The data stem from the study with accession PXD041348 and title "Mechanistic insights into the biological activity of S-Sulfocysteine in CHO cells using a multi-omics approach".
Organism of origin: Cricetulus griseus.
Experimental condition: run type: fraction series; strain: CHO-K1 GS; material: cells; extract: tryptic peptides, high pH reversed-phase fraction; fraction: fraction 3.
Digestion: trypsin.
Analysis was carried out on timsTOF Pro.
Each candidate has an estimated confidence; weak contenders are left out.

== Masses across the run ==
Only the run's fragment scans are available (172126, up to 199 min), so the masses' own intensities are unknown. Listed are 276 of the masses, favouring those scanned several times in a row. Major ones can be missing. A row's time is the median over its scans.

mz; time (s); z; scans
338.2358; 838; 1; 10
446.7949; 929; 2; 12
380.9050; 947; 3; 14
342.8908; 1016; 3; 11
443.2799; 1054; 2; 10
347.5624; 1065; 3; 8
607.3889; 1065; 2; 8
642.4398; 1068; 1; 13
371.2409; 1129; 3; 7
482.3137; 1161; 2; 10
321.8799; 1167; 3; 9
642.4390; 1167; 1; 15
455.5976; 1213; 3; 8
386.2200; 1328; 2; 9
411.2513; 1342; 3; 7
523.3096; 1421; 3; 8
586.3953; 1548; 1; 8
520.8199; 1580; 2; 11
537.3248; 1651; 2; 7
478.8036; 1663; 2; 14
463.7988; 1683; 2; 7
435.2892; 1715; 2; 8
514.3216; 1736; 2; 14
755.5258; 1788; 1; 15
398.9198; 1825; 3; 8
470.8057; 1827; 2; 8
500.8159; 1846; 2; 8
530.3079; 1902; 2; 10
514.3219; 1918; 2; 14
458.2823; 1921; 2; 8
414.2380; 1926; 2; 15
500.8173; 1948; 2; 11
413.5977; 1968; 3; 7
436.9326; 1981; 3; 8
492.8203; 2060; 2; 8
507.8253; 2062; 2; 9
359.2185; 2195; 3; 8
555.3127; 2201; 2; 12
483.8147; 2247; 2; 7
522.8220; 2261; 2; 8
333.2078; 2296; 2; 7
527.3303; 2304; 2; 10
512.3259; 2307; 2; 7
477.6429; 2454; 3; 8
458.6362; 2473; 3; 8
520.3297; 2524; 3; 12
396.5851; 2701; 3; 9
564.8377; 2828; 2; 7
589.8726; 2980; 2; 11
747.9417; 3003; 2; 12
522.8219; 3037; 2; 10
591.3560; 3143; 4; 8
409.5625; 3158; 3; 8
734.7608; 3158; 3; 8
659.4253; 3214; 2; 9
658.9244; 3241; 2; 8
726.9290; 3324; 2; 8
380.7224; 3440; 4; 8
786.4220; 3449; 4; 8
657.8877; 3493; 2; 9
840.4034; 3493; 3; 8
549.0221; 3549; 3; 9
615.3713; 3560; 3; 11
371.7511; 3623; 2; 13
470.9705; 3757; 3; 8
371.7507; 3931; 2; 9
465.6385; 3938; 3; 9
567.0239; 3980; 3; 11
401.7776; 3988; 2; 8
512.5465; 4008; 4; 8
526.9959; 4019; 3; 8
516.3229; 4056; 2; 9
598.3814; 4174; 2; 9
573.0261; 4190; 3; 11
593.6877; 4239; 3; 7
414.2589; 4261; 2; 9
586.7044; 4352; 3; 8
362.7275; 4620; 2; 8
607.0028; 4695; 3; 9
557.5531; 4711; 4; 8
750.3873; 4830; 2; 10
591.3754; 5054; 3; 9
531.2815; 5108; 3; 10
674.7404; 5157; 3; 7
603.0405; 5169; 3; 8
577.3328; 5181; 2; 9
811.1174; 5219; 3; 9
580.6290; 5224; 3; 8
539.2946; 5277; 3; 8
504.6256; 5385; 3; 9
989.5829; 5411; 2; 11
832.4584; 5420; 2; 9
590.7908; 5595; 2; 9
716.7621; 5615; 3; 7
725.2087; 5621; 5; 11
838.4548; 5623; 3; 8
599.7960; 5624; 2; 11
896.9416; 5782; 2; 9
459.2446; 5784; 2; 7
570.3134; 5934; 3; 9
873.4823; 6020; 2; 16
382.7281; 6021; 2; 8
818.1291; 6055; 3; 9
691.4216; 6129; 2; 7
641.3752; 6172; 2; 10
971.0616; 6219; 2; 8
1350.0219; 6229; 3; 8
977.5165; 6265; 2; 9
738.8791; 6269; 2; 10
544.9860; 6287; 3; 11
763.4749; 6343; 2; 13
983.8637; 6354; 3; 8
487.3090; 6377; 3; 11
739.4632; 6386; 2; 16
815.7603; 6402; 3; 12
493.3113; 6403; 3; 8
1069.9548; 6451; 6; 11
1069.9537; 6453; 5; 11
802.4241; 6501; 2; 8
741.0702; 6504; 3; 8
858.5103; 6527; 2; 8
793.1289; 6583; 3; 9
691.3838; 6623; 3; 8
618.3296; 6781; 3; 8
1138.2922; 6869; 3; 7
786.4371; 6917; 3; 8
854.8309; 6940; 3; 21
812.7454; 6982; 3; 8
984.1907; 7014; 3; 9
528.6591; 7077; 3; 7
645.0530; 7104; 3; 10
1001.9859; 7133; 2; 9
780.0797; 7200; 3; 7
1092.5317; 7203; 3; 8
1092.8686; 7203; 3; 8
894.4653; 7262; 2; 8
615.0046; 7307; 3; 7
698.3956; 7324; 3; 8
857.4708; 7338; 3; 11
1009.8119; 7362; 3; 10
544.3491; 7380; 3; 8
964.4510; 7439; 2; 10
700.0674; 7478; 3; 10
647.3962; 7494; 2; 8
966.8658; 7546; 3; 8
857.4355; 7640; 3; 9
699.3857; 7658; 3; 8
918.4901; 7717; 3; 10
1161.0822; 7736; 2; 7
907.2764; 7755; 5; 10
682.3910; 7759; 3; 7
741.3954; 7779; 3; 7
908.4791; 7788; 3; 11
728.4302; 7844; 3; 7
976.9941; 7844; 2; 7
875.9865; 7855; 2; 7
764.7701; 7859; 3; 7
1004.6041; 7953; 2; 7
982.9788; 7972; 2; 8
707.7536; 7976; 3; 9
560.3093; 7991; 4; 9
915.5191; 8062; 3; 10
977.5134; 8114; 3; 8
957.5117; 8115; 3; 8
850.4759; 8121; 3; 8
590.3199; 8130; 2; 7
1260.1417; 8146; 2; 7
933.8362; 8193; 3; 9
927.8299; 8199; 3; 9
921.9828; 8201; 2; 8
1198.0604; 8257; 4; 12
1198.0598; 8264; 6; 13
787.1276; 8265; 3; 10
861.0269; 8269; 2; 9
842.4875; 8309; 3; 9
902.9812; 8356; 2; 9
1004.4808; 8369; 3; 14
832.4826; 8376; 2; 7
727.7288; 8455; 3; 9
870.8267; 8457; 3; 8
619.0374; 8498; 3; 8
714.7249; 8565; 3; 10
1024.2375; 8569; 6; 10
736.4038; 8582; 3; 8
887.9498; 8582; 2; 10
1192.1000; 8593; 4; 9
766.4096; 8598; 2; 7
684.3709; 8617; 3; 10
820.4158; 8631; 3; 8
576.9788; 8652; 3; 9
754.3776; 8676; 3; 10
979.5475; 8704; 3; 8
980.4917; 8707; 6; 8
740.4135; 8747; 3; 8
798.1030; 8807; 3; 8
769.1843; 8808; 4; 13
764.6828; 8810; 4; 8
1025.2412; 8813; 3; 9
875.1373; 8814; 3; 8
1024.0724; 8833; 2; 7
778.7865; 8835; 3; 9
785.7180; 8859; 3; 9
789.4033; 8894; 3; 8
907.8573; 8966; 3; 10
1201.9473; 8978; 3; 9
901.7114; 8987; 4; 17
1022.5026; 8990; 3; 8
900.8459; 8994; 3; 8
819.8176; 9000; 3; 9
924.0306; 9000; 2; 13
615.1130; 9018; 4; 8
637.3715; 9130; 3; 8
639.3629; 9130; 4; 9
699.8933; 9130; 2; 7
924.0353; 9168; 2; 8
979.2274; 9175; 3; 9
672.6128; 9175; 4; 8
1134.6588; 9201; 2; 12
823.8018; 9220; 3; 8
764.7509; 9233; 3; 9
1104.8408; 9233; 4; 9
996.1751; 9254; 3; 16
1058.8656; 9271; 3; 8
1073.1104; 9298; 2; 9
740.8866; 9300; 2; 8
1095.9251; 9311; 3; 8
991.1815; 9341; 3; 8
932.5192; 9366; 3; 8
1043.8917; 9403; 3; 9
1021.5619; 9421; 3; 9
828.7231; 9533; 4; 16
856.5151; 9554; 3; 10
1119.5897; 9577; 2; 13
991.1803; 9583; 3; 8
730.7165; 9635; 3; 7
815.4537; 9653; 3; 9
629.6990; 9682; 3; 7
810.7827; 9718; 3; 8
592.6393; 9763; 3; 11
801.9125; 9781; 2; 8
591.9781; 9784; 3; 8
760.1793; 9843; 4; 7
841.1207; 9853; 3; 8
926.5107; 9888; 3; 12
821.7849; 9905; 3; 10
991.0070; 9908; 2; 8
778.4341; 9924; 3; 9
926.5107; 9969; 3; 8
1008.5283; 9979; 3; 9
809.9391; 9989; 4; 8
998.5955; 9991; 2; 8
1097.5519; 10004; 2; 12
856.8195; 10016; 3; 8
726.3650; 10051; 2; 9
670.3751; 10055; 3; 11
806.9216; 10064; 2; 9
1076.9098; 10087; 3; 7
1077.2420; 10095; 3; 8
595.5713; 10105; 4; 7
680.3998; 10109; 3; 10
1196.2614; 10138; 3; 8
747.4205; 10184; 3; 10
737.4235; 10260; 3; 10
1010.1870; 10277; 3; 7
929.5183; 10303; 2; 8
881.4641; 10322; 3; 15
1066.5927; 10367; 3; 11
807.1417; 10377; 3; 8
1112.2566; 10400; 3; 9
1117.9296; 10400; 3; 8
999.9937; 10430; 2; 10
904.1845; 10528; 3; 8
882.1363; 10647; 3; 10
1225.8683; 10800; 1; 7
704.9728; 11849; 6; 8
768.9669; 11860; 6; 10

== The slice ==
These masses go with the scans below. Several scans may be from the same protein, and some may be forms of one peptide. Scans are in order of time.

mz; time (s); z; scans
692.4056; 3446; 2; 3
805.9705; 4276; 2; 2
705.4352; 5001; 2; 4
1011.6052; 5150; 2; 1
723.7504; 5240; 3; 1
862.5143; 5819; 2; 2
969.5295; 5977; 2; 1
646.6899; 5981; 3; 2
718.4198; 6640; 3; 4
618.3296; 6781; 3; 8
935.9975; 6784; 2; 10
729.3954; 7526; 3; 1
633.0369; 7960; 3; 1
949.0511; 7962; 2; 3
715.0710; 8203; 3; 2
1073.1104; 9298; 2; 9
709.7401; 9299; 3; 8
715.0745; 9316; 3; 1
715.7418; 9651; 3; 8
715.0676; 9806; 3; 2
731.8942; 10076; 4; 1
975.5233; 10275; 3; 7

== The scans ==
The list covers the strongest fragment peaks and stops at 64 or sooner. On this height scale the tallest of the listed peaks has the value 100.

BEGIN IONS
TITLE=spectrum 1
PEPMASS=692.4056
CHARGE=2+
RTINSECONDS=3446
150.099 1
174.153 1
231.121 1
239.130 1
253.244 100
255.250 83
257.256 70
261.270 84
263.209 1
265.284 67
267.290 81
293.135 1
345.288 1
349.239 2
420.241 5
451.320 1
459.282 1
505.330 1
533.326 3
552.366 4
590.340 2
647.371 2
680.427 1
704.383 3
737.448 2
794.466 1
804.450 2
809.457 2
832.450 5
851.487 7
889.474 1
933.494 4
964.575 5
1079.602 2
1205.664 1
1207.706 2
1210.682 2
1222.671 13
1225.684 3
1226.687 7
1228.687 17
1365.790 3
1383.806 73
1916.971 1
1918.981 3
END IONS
Annotated peaks: [(451.320, "y1+"), (552.366, "y2+"), (680.427, "y3+"), (737.448, "y4+"), (794.466, "y5+"), (851.487, "y6+"), (964.575, "y7+"), (420.241, "b1+"), (533.326, "b2+"), (590.340, "b3+"), (647.371, "b4+"), (704.383, "b5+"), (832.450, "b6+"), (933.494, "b7+"), (505.330, "a2+"), (804.450, "a6+"), (1383.806, "parent+")]
Leading candidate: [TMTpro]-DIGGGQTK[TMTpro] (0.90)
Source protein: Endoplasmic reticulum chaperone BiP (HSPA5, G3I8R9)

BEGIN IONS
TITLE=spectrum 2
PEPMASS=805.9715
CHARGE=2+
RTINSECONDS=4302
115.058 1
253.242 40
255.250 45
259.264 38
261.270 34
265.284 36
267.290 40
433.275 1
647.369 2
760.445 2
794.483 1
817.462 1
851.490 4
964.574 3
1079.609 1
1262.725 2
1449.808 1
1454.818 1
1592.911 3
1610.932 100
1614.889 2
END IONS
Relative to scan 1, the neutral mass is about 227.13 Da heavier. The peaks in common include that scan's y5+, y6+ and y7+. Shifted by that mass: that scan's b1+ to 647.369 (b3+ here), b2+ to 760.445 (b4+ here), b3+ to 817.462 (b5+ here).
Annotated peaks: [(794.483, "y5+"), (851.490, "y6+"), (964.574, "y7+"), (1079.609, "y8+"), (433.275, "b1+"), (647.369, "b3+"), (760.445, "b4+"), (817.462, "b5+"), (1610.932, "parent+")]
Leading candidate: [TMTpro]-QVDIGGGQTK[TMTpro] (0.90)
Source protein: Endoplasmic reticulum chaperone BiP (HSPA5, G3I8R9)

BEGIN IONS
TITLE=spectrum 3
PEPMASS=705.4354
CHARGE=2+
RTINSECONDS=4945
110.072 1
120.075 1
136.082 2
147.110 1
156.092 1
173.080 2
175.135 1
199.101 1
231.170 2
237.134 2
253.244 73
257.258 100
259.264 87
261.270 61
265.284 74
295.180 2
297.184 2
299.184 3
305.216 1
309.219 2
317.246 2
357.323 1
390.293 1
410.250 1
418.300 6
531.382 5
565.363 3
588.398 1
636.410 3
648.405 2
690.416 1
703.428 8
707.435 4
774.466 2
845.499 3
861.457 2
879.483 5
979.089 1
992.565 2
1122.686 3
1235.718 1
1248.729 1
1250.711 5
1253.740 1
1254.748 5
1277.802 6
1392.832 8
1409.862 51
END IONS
Annotated peaks: [(565.363, "y2+"), (707.435, "y4+"), (879.483, "y6+"), (992.565, "y7+"), (418.300, "b1+"), (531.382, "b2+"), (588.398, "b3+"), (703.428, "b4+"), (774.466, "b5+"), (845.499, "b6+"), (1277.802, "b7+"), (690.416, "y4-NH3+"), (1409.862, "parent+"), (305.216, "cleaved tag")]
Leading candidate: [TMTpro]-LIGDAAK[TMTpro]N (0.90)
Source protein: Endoplasmic reticulum chaperone BiP (HSPA5, G3I8R9) (or a close relative)

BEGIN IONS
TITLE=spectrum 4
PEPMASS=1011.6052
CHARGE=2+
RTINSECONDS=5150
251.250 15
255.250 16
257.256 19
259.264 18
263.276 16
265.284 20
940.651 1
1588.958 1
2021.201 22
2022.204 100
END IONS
Annotated peaks: [(940.651, "y3+"), (1588.958, "y9+"), (2022.204, "parent+")]
Leading candidate: [TMTpro]-ETAEAYLGK[TMTpro]K[TMTpro] (0.60); other (0.40)
Source protein: Endoplasmic reticulum chaperone BiP (HSPA5, G3I8R9), if the peptide is right

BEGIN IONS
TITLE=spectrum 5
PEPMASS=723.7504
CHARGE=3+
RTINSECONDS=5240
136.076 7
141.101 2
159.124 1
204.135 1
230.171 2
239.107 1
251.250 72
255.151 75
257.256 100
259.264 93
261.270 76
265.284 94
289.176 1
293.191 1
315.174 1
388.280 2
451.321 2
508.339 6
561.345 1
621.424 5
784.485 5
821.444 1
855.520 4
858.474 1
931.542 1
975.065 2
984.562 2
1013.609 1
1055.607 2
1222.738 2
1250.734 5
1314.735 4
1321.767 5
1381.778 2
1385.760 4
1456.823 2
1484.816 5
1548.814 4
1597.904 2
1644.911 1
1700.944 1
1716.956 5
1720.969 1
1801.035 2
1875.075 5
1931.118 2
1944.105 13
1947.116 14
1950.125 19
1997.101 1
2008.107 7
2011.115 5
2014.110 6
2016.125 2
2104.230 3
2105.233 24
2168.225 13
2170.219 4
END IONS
Annotated peaks: [(451.321, "y1+"), (508.339, "y2+"), (621.424, "y3+"), (784.485, "y4+"), (855.520, "y5+"), (984.562, "y6+"), (1055.607, "y7+"), (1013.609, "b3+"), (1314.735, "b6+"), (1385.760, "b7+"), (1548.814, "b8+"), (1484.816, "b8-CH4SO+"), (1597.904, "b9-CH4SO+"), (1644.911, "b9-NH3+"), (1700.944, "b10-H2O+"), (136.076, "Imm-Y")]
Leading candidate: [TMTpro]-M[Oxidation]K[TMTpro]ETAEAYLGK[TMTpro] (0.90)
Source protein: Endoplasmic reticulum chaperone BiP (HSPA5, G3I8R9)

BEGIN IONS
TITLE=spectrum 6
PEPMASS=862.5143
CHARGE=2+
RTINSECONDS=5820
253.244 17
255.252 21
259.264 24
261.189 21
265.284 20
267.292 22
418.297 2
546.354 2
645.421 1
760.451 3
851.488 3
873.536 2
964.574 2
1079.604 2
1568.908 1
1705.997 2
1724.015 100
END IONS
Compared with scan 2, the neutral mass is about 113.09 Da heavier. The peaks in common include scan 2's y6+, y7+ and y8+. Moved by the same mass: that scan's b1+ to 546.354 (b2+ here), b3+ to 760.451 (b4+ here), b4+ to 873.536 (b5+ here).
Annotated peaks: [(851.488, "y6+"), (964.574, "y7+"), (1079.604, "y8+"), (418.297, "b1+"), (546.354, "b2+"), (645.421, "b3+"), (760.451, "b4+"), (873.536, "b5+"), (1724.015, "parent+")]
Leading candidate: [TMTpro]-IQVDIGGGQTK[TMTpro] (0.90)
Source protein: Endoplasmic reticulum chaperone BiP (HSPA5, G3I8R9)

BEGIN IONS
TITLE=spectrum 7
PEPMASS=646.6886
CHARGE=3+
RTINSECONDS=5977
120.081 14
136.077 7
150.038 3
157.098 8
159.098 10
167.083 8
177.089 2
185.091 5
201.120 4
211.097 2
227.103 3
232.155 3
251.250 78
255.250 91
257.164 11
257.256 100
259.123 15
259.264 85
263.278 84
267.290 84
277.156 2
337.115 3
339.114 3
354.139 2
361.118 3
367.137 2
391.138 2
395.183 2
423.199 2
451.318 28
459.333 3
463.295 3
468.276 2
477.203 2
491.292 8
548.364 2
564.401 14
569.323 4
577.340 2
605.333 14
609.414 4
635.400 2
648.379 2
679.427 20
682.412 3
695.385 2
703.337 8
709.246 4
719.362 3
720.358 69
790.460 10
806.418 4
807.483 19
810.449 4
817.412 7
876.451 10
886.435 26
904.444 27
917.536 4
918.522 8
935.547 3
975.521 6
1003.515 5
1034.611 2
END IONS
Annotated peaks: [(451.318, "y1+"), (564.401, "y2+"), (679.427, "y3+"), (807.483, "y4+"), (935.547, "y5+"), (468.276, "y5++"), (1034.611, "y6+"), (491.292, "b1+"), (605.333, "b2+"), (720.358, "b3+"), (817.412, "b4+"), (904.444, "b5+"), (1003.515, "b6+"), (790.460, "y4-NH3+"), (917.536, "y5-H2O+"), (918.522, "y5-NH3+"), (703.337, "b3-NH3+"), (886.435, "b5-H2O+"), (463.295, "a1+"), (577.340, "a2+"), (876.451, "a5+"), (975.521, "a6+")]
Leading candidate: [TMTpro]-WNDPSVQQDIK[TMTpro] (0.99)
Source protein: Endoplasmic reticulum chaperone BiP (HSPA5, G3I8R9)

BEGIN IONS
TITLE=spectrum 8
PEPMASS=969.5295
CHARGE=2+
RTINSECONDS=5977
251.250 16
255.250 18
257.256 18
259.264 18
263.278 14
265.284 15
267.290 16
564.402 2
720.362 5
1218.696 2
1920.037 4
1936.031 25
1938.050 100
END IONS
Annotated peaks: [(564.402, "y2+"), (1218.696, "y8+"), (720.362, "b3+"), (1938.050, "parent+")]
Leading candidate: [TMTpro]-WNDPSVQQDIK[TMTpro] (0.60); other (0.40)
Source protein: Endoplasmic reticulum chaperone BiP (HSPA5, G3I8R9), if the peptide is right

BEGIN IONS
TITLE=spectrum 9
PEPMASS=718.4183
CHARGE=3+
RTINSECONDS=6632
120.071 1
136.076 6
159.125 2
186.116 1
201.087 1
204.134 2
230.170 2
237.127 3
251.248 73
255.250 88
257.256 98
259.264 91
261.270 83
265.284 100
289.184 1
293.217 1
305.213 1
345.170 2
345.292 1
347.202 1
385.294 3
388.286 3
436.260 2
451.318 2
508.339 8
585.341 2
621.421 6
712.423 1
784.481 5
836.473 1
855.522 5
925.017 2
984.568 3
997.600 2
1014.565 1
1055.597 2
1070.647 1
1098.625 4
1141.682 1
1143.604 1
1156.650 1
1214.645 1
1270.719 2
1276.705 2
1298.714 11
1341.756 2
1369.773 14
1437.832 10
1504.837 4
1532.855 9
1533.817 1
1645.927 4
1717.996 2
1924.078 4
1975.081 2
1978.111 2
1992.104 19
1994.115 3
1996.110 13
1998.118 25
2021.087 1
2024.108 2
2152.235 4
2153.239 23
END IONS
Compared with scan 5, the neutral mass is about 16.00 Da lighter. The peaks in common include scan 5's y1+, y2+, y3+, y4+, y5+, y6+ and y7+. Moved by the same mass: that scan's b3+ to 997.600, b6+ to 1298.714, b7+ to 1369.773.
Annotated peaks: [(451.318, "y1+"), (508.339, "y2+"), (621.421, "y3+"), (784.481, "y4+"), (855.522, "y5+"), (984.568, "y6+"), (1055.597, "y7+"), (1156.650, "y8+"), (1717.996, "y10+"), (436.260, "b1+"), (997.600, "b3+"), (585.341, "b5++"), (1298.714, "b6+"), (1369.773, "b7+"), (1532.855, "b8+"), (1645.927, "b9+"), (1270.719, "a6+"), (1341.756, "a7+"), (1504.837, "a8+"), (712.423, "parent-H2O+++"), (2153.239, "parent+"), (136.076, "Imm-Y"), (305.213, "cleaved tag")]
Leading candidate: [TMTpro]-MK[TMTpro]ETAEAYLGK[TMTpro] (0.90)
Source protein: Endoplasmic reticulum chaperone BiP (HSPA5, G3I8R9)

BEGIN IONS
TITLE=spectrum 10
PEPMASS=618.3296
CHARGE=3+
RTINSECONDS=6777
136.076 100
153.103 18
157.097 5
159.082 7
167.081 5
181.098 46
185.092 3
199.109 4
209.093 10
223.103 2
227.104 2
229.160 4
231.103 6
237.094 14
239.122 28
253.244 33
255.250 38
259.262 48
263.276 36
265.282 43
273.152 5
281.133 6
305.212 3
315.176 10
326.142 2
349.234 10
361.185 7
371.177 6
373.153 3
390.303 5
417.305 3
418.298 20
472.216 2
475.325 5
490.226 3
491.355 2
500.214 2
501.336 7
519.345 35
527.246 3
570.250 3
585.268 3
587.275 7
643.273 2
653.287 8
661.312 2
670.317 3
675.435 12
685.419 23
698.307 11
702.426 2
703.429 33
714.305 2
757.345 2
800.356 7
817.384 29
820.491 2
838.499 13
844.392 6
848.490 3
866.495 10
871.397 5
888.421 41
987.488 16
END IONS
Annotated peaks: [(361.185, "y3+"), (181.098, "y3++"), (490.226, "y4+"), (587.275, "y5+"), (670.317, "y6+"), (817.384, "y7+"), (888.421, "y8+"), (987.488, "y9+"), (418.298, "b1+"), (519.345, "b2+"), (703.429, "b4+"), (866.495, "b5+"), (472.216, "y4-H2O+"), (570.250, "y5-NH3+"), (653.287, "y6-NH3+"), (800.356, "y7-NH3+"), (871.397, "y8-NH3+"), (501.336, "b2-H2O+"), (685.419, "b4-H2O+"), (848.490, "b5-H2O+"), (390.303, "a1+"), (491.355, "a2+"), (675.435, "a4+"), (838.499, "a5+"), (157.097, "int(PS-CO)"), (167.081, "int(PS-H2O)"), (185.092, "int(PS)"), (199.109, "int(TP)"), (209.093, "int(PE-H2O)"), (227.104, "int(PE)"), (136.076, "Imm-Y"), (305.212, "cleaved tag")]
Leading candidate: [TMTpro]-ITPSYVAFT[Dehydrated]PEGER (0.90)
Source protein: Endoplasmic reticulum chaperone BiP (HSPA5, G3I8R9)

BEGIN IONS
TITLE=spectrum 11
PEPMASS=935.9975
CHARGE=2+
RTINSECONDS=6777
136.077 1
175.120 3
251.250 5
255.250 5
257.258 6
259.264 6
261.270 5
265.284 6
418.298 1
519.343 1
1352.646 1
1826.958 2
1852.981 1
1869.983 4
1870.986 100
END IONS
Annotated peaks: [(175.120, "y1+"), (1352.646, "y12+"), (418.298, "b1+"), (519.343, "b2+"), (1870.986, "parent+"), (136.077, "Imm-Y")]
Leading candidate: [TMTpro]-ITPSYVAFTPEGER (0.60); other (0.40)
Source protein: Endoplasmic reticulum chaperone BiP (HSPA5, G3I8R9), if the peptide is right

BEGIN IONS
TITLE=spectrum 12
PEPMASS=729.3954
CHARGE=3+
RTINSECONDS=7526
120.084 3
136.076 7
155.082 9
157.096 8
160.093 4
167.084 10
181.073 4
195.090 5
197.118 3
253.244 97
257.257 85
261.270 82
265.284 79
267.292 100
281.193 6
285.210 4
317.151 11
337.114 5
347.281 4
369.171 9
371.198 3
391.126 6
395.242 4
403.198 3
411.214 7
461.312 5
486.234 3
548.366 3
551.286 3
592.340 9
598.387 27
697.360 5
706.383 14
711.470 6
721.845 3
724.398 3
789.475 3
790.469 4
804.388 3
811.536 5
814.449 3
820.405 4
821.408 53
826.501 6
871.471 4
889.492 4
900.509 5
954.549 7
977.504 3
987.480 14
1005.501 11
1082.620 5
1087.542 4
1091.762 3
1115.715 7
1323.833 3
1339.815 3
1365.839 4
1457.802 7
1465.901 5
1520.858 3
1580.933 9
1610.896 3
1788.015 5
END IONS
Annotated peaks: [(598.387, "y2+"), (711.470, "y3+"), (826.501, "y4+"), (954.549, "y5+"), (1082.620, "y6+"), (592.340, "b2+"), (706.383, "b3+"), (821.408, "b4+"), (1005.501, "b6+"), (804.388, "b4-NH3+"), (987.480, "b6-H2O+"), (1087.542, "b7-NH3+"), (977.504, "a6+")]
Leading candidate: [TMTpro]-TWNDPSVQQDIK[TMTpro]F (0.99)
Source protein: Endoplasmic reticulum chaperone BiP (HSPA5, G3I8R9)

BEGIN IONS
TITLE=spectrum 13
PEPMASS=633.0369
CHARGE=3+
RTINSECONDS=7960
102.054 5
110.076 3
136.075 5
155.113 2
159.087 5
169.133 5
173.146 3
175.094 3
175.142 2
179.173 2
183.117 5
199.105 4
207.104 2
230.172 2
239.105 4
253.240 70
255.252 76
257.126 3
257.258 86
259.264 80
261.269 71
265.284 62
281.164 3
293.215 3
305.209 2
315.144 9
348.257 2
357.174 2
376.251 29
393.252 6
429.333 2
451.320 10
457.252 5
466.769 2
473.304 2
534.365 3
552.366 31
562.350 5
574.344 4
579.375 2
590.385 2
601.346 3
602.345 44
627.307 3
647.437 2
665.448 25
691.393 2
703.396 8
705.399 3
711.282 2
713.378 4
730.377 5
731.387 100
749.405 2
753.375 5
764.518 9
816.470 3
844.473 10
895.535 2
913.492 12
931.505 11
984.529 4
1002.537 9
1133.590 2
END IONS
Annotated peaks: [(451.320, "y1+"), (552.366, "y2+"), (665.448, "y3+"), (764.518, "y4+"), (376.251, "b1+"), (473.304, "b2+"), (602.345, "b3+"), (731.387, "b4+"), (844.473, "b5+"), (931.505, "b6+"), (1002.537, "b7+"), (1133.590, "b8+"), (647.437, "y3-H2O+"), (713.378, "b4-H2O+"), (913.492, "b6-H2O+"), (984.529, "b7-H2O+"), (348.257, "a1+"), (703.396, "a4+"), (102.054, "Imm-E")]
Leading candidate: [TMTpro]-APEEISAMVLTK[TMTpro] (0.99)
Source protein: Endoplasmic reticulum chaperone BiP (HSPA5, G3I8R9)

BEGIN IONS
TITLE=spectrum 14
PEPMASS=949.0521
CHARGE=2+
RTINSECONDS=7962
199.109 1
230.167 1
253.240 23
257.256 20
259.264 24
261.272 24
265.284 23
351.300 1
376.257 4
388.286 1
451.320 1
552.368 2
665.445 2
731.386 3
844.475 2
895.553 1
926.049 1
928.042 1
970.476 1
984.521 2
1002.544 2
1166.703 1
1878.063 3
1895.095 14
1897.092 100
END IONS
The same neutral mass as scan 13, in a different charge state and at about the same time. The peaks in common include scan 13's b1+, b4+, b5+, b7+, y1+, y2+ and y3+.
Annotated peaks: [(451.320, "y1+"), (552.368, "y2+"), (665.445, "y3+"), (895.553, "y5+"), (1166.703, "y8+"), (376.257, "b1+"), (731.386, "b4+"), (844.475, "b5+"), (1002.544, "b7+"), (984.521, "b7-H2O+"), (1897.092, "parent+")]
Leading candidate: [TMTpro]-APEEISAMVLTK[TMTpro] (0.90)
Source protein: Endoplasmic reticulum chaperone BiP (HSPA5, G3I8R9)

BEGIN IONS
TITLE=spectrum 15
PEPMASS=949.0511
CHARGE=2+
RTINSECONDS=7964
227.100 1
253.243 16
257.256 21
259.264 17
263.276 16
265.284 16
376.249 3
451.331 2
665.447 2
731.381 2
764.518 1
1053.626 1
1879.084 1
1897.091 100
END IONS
Same neutral mass as scan 13, in a different charge state and at about the same time. Shared peaks include scan 13's b1+, b4+, y3+ and y4+.
Annotated peaks: [(665.447, "y3+"), (764.518, "y4+"), (1053.626, "y7+"), (376.249, "b1+"), (731.381, "b4+"), (1897.091, "parent+")]
Leading candidate: [TMTpro]-APEEISAMVLTK[TMTpro] (0.90)
Source protein: Endoplasmic reticulum chaperone BiP (HSPA5, G3I8R9)

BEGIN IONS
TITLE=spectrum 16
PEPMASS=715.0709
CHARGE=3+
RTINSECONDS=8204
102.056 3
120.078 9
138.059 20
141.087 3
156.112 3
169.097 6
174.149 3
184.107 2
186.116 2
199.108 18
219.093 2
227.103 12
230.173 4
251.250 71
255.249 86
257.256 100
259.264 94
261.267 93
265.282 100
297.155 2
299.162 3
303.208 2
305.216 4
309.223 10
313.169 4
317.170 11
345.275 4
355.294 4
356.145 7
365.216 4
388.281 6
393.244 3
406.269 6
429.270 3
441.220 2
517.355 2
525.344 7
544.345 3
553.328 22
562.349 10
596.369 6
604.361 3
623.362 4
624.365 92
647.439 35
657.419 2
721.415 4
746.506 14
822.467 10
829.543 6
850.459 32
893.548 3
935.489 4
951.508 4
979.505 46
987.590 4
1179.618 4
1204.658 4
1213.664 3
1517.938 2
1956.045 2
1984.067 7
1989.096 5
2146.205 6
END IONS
Annotated peaks: [(647.439, "y3+"), (746.506, "y4+"), (893.548, "y5+"), (553.328, "b2+"), (624.365, "b3+"), (721.415, "b4+"), (850.459, "b5+"), (979.505, "b6+"), (1179.618, "b8+"), (829.543, "y5-CH4SO+"), (596.369, "a3+"), (822.467, "a5+"), (951.508, "a6+"), (356.145, "int(PEE)"), (102.056, "Imm-E"), (120.078, "Imm-F"), (305.216, "cleaved tag")]
Leading candidate: [TMTpro]-TFAPEEISAM[Oxidation]VLT[Dehydrated]K[TMTpro] (0.90)
Source protein: Endoplasmic reticulum chaperone BiP (HSPA5, G3I8R9)

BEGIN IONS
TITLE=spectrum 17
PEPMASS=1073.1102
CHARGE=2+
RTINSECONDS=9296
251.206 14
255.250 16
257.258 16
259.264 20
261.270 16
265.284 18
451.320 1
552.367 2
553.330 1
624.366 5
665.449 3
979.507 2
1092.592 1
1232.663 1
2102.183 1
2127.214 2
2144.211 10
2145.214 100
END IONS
Compared with scan 14, this peptide measures about 248.12 Da heavier. Recurring here: scan 14's y1+, y2+ and y3+. Shifted by that mass: scan 14's b1+ to 624.366 (b3+ here), b4+ to 979.507 (b6+ here), b5+ to 1092.592 (b7+ here).
Annotated peaks: [(451.320, "y1+"), (552.367, "y2+"), (665.449, "y3+"), (553.330, "b2+"), (624.366, "b3+"), (979.507, "b6+"), (1092.592, "b7+"), (2145.214, "parent+")]
Leading candidate: [TMTpro]-TFAPEEISAMVLTK[TMTpro] (0.90)
Source protein: Endoplasmic reticulum chaperone BiP (HSPA5, G3I8R9)

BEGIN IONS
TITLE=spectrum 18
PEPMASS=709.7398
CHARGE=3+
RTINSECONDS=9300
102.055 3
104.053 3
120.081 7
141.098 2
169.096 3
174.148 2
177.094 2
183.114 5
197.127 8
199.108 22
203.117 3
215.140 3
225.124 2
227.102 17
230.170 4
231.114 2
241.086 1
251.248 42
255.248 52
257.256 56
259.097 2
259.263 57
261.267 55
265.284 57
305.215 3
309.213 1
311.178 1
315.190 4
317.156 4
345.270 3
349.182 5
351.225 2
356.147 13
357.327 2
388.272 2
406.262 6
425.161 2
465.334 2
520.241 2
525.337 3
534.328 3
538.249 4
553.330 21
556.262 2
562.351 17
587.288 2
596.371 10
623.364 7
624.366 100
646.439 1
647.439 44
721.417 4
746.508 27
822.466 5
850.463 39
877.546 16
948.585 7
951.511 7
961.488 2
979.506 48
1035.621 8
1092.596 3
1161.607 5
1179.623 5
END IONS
Against scan 16, the neutral mass is about 15.99 Da lighter. Recurring here: scan 16's b2+, b3+, b4+, b5+, b6+, b8+, y3+ and y4+. Moved by the same mass: scan 16's y5+ to 877.546.
Annotated peaks: [(647.439, "y3+"), (746.508, "y4+"), (877.546, "y5+"), (948.585, "y6+"), (1035.621, "y7+"), (406.262, "b1+"), (553.330, "b2+"), (624.366, "b3+"), (721.417, "b4+"), (850.463, "b5+"), (979.506, "b6+"), (1092.596, "b7+"), (1179.623, "b8+"), (961.488, "b6-H2O+"), (1161.607, "b8-H2O+"), (525.337, "a2+"), (596.371, "a3+"), (822.466, "a5+"), (951.511, "a6+"), (169.096, "int(AP)"), (197.127, "int(LT[Dehydrated])"), (199.108, "int(PE-CO)"), (227.102, "int(PE)"), (231.114, "int(MV)"), (356.147, "int(PEE)"), (556.262, "int(PEEIS)"), (102.055, "Imm-E"), (104.053, "Imm-M"), (120.081, "Imm-F"), (305.215, "cleaved tag")]
Leading candidate: [TMTpro]-TFAPEEISAMVLT[Dehydrated]K[TMTpro] (0.90)
Source protein: Endoplasmic reticulum chaperone BiP (HSPA5, G3I8R9)

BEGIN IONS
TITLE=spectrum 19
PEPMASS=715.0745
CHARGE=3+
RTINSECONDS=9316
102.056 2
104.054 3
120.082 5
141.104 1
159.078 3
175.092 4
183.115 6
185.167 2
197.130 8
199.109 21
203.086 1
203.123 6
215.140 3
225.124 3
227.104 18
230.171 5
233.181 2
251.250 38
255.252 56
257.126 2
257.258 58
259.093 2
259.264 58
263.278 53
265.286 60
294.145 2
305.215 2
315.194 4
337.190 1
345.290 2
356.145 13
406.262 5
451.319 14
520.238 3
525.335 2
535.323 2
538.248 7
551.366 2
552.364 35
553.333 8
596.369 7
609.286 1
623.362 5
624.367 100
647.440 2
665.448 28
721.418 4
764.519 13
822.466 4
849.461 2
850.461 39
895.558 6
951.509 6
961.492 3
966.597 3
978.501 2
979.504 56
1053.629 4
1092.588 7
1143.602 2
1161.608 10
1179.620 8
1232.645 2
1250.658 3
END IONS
Annotated peaks: -
Leading candidate: no reliable match

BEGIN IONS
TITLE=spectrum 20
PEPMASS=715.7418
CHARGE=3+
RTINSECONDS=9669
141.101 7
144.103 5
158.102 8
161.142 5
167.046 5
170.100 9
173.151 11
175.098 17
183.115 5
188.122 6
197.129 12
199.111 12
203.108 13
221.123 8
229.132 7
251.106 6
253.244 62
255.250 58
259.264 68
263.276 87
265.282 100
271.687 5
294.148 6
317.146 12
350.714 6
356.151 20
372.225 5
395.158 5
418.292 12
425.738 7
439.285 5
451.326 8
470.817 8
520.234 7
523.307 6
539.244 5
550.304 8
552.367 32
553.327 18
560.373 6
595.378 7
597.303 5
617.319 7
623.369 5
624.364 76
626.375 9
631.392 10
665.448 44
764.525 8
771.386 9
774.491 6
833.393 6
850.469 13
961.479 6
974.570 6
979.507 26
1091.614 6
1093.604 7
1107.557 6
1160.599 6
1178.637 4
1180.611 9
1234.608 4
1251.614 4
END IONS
The same neutral mass as scan 17, at another charge, but 6 min later. Shared peaks include that scan's b2+, b3+, b6+, y1+, y2+ and y3+.
Annotated peaks: [(451.326, "y1+"), (552.367, "y2+"), (665.448, "y3+"), (764.525, "y4+"), (553.327, "b2+"), (624.364, "b3+"), (850.469, "b5+"), (979.507, "b6+"), (439.285, "y5-H2O++"), (961.479, "b6-H2O+")]
Leading candidate: [TMTpro]-TFAPEEISAMVLTK[TMTpro] (0.99)
Source protein: Endoplasmic reticulum chaperone BiP (HSPA5, G3I8R9)

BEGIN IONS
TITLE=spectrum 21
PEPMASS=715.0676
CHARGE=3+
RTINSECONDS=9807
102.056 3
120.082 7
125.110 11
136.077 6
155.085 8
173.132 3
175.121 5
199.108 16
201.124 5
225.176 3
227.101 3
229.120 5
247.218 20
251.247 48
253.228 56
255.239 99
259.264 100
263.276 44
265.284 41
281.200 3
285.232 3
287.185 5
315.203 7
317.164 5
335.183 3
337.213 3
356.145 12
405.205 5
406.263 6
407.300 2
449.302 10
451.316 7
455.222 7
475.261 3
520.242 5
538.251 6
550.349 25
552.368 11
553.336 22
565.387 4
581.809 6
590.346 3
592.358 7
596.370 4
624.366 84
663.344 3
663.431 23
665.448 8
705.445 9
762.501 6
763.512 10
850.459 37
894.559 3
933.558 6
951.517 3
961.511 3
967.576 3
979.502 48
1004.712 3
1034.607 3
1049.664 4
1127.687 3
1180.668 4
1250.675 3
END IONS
Same precursor as scan 16, but 27 min later. A modification may sit on another residue here, which would move the fragments between the two sites. Recurring here: that scan's b2+, b3+, b5+ and b6+.
Annotated peaks: [(451.316, "y1+"), (552.368, "y2+"), (665.448, "y3+"), (406.263, "b1+"), (553.336, "b2+"), (624.366, "b3+"), (850.459, "b5+"), (979.502, "b6+"), (961.511, "b6-H2O+"), (596.370, "a3+"), (356.145, "int(PEE)"), (538.251, "int(PEEIS[Dehydrated])"), (102.056, "Imm-E"), (120.082, "Imm-F")]
Leading candidate: [TMTpro]-TFAPEEIS[Dehydrated]AM[Oxidation]VLTK[TMTpro] (0.80); other (0.20)
Source protein: Endoplasmic reticulum chaperone BiP (HSPA5, G3I8R9), if the peptide is right

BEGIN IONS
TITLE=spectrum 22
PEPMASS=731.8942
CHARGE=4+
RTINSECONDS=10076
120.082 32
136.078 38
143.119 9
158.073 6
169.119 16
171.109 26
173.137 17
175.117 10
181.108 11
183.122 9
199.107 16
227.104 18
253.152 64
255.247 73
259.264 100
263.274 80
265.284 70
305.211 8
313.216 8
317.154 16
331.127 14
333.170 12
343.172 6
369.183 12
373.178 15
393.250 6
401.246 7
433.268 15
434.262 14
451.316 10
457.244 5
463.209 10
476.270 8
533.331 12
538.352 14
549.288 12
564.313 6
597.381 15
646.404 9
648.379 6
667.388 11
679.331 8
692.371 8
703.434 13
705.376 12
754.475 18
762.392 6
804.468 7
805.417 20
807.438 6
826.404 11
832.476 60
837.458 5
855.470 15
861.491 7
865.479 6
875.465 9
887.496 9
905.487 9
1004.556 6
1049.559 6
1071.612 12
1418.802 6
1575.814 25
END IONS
Annotated peaks: [(451.316, "y1+"), (754.475, "y4+"), (434.262, "b1+"), (549.288, "b2+"), (705.376, "b4+"), (905.487, "b6+"), (1004.556, "b7+"), (887.496, "b6-H2O+"), (120.082, "Imm-F"), (136.078, "Imm-Y"), (305.211, "cleaved tag")]
Leading candidate: [TMTpro]-EDVGTVVGIDLGTTYSC[Carbamidomethyl]VGVFK[TMTpro] (0.90)
Source protein: Endoplasmic reticulum chaperone BiP (HSPA5, G3I8R9)

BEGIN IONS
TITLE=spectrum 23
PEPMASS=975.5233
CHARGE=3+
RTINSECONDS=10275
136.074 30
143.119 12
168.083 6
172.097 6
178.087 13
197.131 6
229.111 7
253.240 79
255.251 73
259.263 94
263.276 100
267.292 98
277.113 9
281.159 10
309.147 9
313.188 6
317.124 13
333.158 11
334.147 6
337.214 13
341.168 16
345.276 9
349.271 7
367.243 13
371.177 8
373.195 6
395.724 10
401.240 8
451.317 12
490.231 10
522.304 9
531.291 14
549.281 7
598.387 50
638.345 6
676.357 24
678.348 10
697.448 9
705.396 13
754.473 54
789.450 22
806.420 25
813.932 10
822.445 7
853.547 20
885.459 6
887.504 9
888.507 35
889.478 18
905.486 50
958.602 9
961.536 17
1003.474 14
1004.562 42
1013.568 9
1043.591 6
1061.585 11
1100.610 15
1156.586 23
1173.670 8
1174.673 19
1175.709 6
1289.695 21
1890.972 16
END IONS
The same neutral mass as scan 22, in a different charge state, but 3 min later. The peaks in common include that scan's b2+, b6+, b7+, y1+ and y4+.
Annotated peaks: [(451.317, "y1+"), (598.387, "y2+"), (697.448, "y3+"), (754.473, "y4+"), (853.547, "y5+"), (1013.568, "y6+"), (1100.610, "y7+"), (549.281, "b2+"), (806.420, "b5+"), (905.486, "b6+"), (1004.562, "b7+"), (1061.585, "b8+"), (1174.673, "b9+"), (1289.695, "b10+"), (136.074, "Imm-Y")]
Leading candidate: [TMTpro]-EDVGTVVGIDLGTTYSC[Carbamidomethyl]VGVFK[TMTpro] (0.99)
Source protein: Endoplasmic reticulum chaperone BiP (HSPA5, G3I8R9)

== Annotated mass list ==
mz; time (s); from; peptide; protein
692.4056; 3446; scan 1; [TMTpro]-DIGGGQTK[TMTpro]; HSPA5
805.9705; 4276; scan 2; [TMTpro]-QVDIGGGQTK[TMTpro]; HSPA5
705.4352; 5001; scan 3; [TMTpro]-LIGDAAK[TMTpro]N; HSPA5 (or a close relative)
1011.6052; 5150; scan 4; [TMTpro]-ETAEAYLGK[TMTpro]K[TMTpro] (uncertain); HSPA5, if the peptide is right
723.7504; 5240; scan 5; [TMTpro]-M[Oxidation]K[TMTpro]ETAEAYLGK[TMTpro]; HSPA5
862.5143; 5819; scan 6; [TMTpro]-IQVDIGGGQTK[TMTpro]; HSPA5
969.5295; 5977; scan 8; [TMTpro]-WNDPSVQQDIK[TMTpro] (uncertain); HSPA5, if the peptide is right
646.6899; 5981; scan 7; [TMTpro]-WNDPSVQQDIK[TMTpro]; HSPA5
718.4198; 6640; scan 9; [TMTpro]-MK[TMTpro]ETAEAYLGK[TMTpro]; HSPA5
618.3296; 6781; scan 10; [TMTpro]-ITPSYVAFT[Dehydrated]PEGER; HSPA5
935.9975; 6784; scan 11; [TMTpro]-ITPSYVAFTPEGER (uncertain); HSPA5, if the peptide is right
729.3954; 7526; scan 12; [TMTpro]-TWNDPSVQQDIK[TMTpro]F; HSPA5
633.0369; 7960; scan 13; [TMTpro]-APEEISAMVLTK[TMTpro]; HSPA5
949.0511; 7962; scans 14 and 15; [TMTpro]-APEEISAMVLTK[TMTpro]; HSPA5
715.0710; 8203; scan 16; [TMTpro]-TFAPEEISAM[Oxidation]VLT[Dehydrated]K[TMTpro]; HSPA5
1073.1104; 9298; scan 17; [TMTpro]-TFAPEEISAMVLTK[TMTpro]; HSPA5
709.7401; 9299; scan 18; [TMTpro]-TFAPEEISAMVLT[Dehydrated]K[TMTpro]; HSPA5
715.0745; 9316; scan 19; not assigned; -
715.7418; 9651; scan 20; [TMTpro]-TFAPEEISAMVLTK[TMTpro]; HSPA5
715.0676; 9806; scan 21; [TMTpro]-TFAPEEIS[Dehydrated]AM[Oxidation]VLTK[TMTpro] (uncertain); HSPA5, if the peptide is right
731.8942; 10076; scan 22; [TMTpro]-EDVGTVVGIDLGTTYSC[Carbamidomethyl]VGVFK[TMTpro]; HSPA5
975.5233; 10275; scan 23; [TMTpro]-EDVGTVVGIDLGTTYSC[Carbamidomethyl]VGVFK[TMTpro]; HSPA5

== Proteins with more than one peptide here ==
- Scans 1, 2, 3, 5, 6, 7, 9, 10, 12, 13, 14, 15, 16, 17, 18, 20, 22 and 23: 11 peptides of Endoplasmic reticulum chaperone BiP (HSPA5, G3I8R9). These scans cover residues 25-46, 61-82, 102-114 and 128-163 of its 654 residues. 1 of the peptides could also come from a close relative. Scans 4, 8, 11 and 21 may belong here too.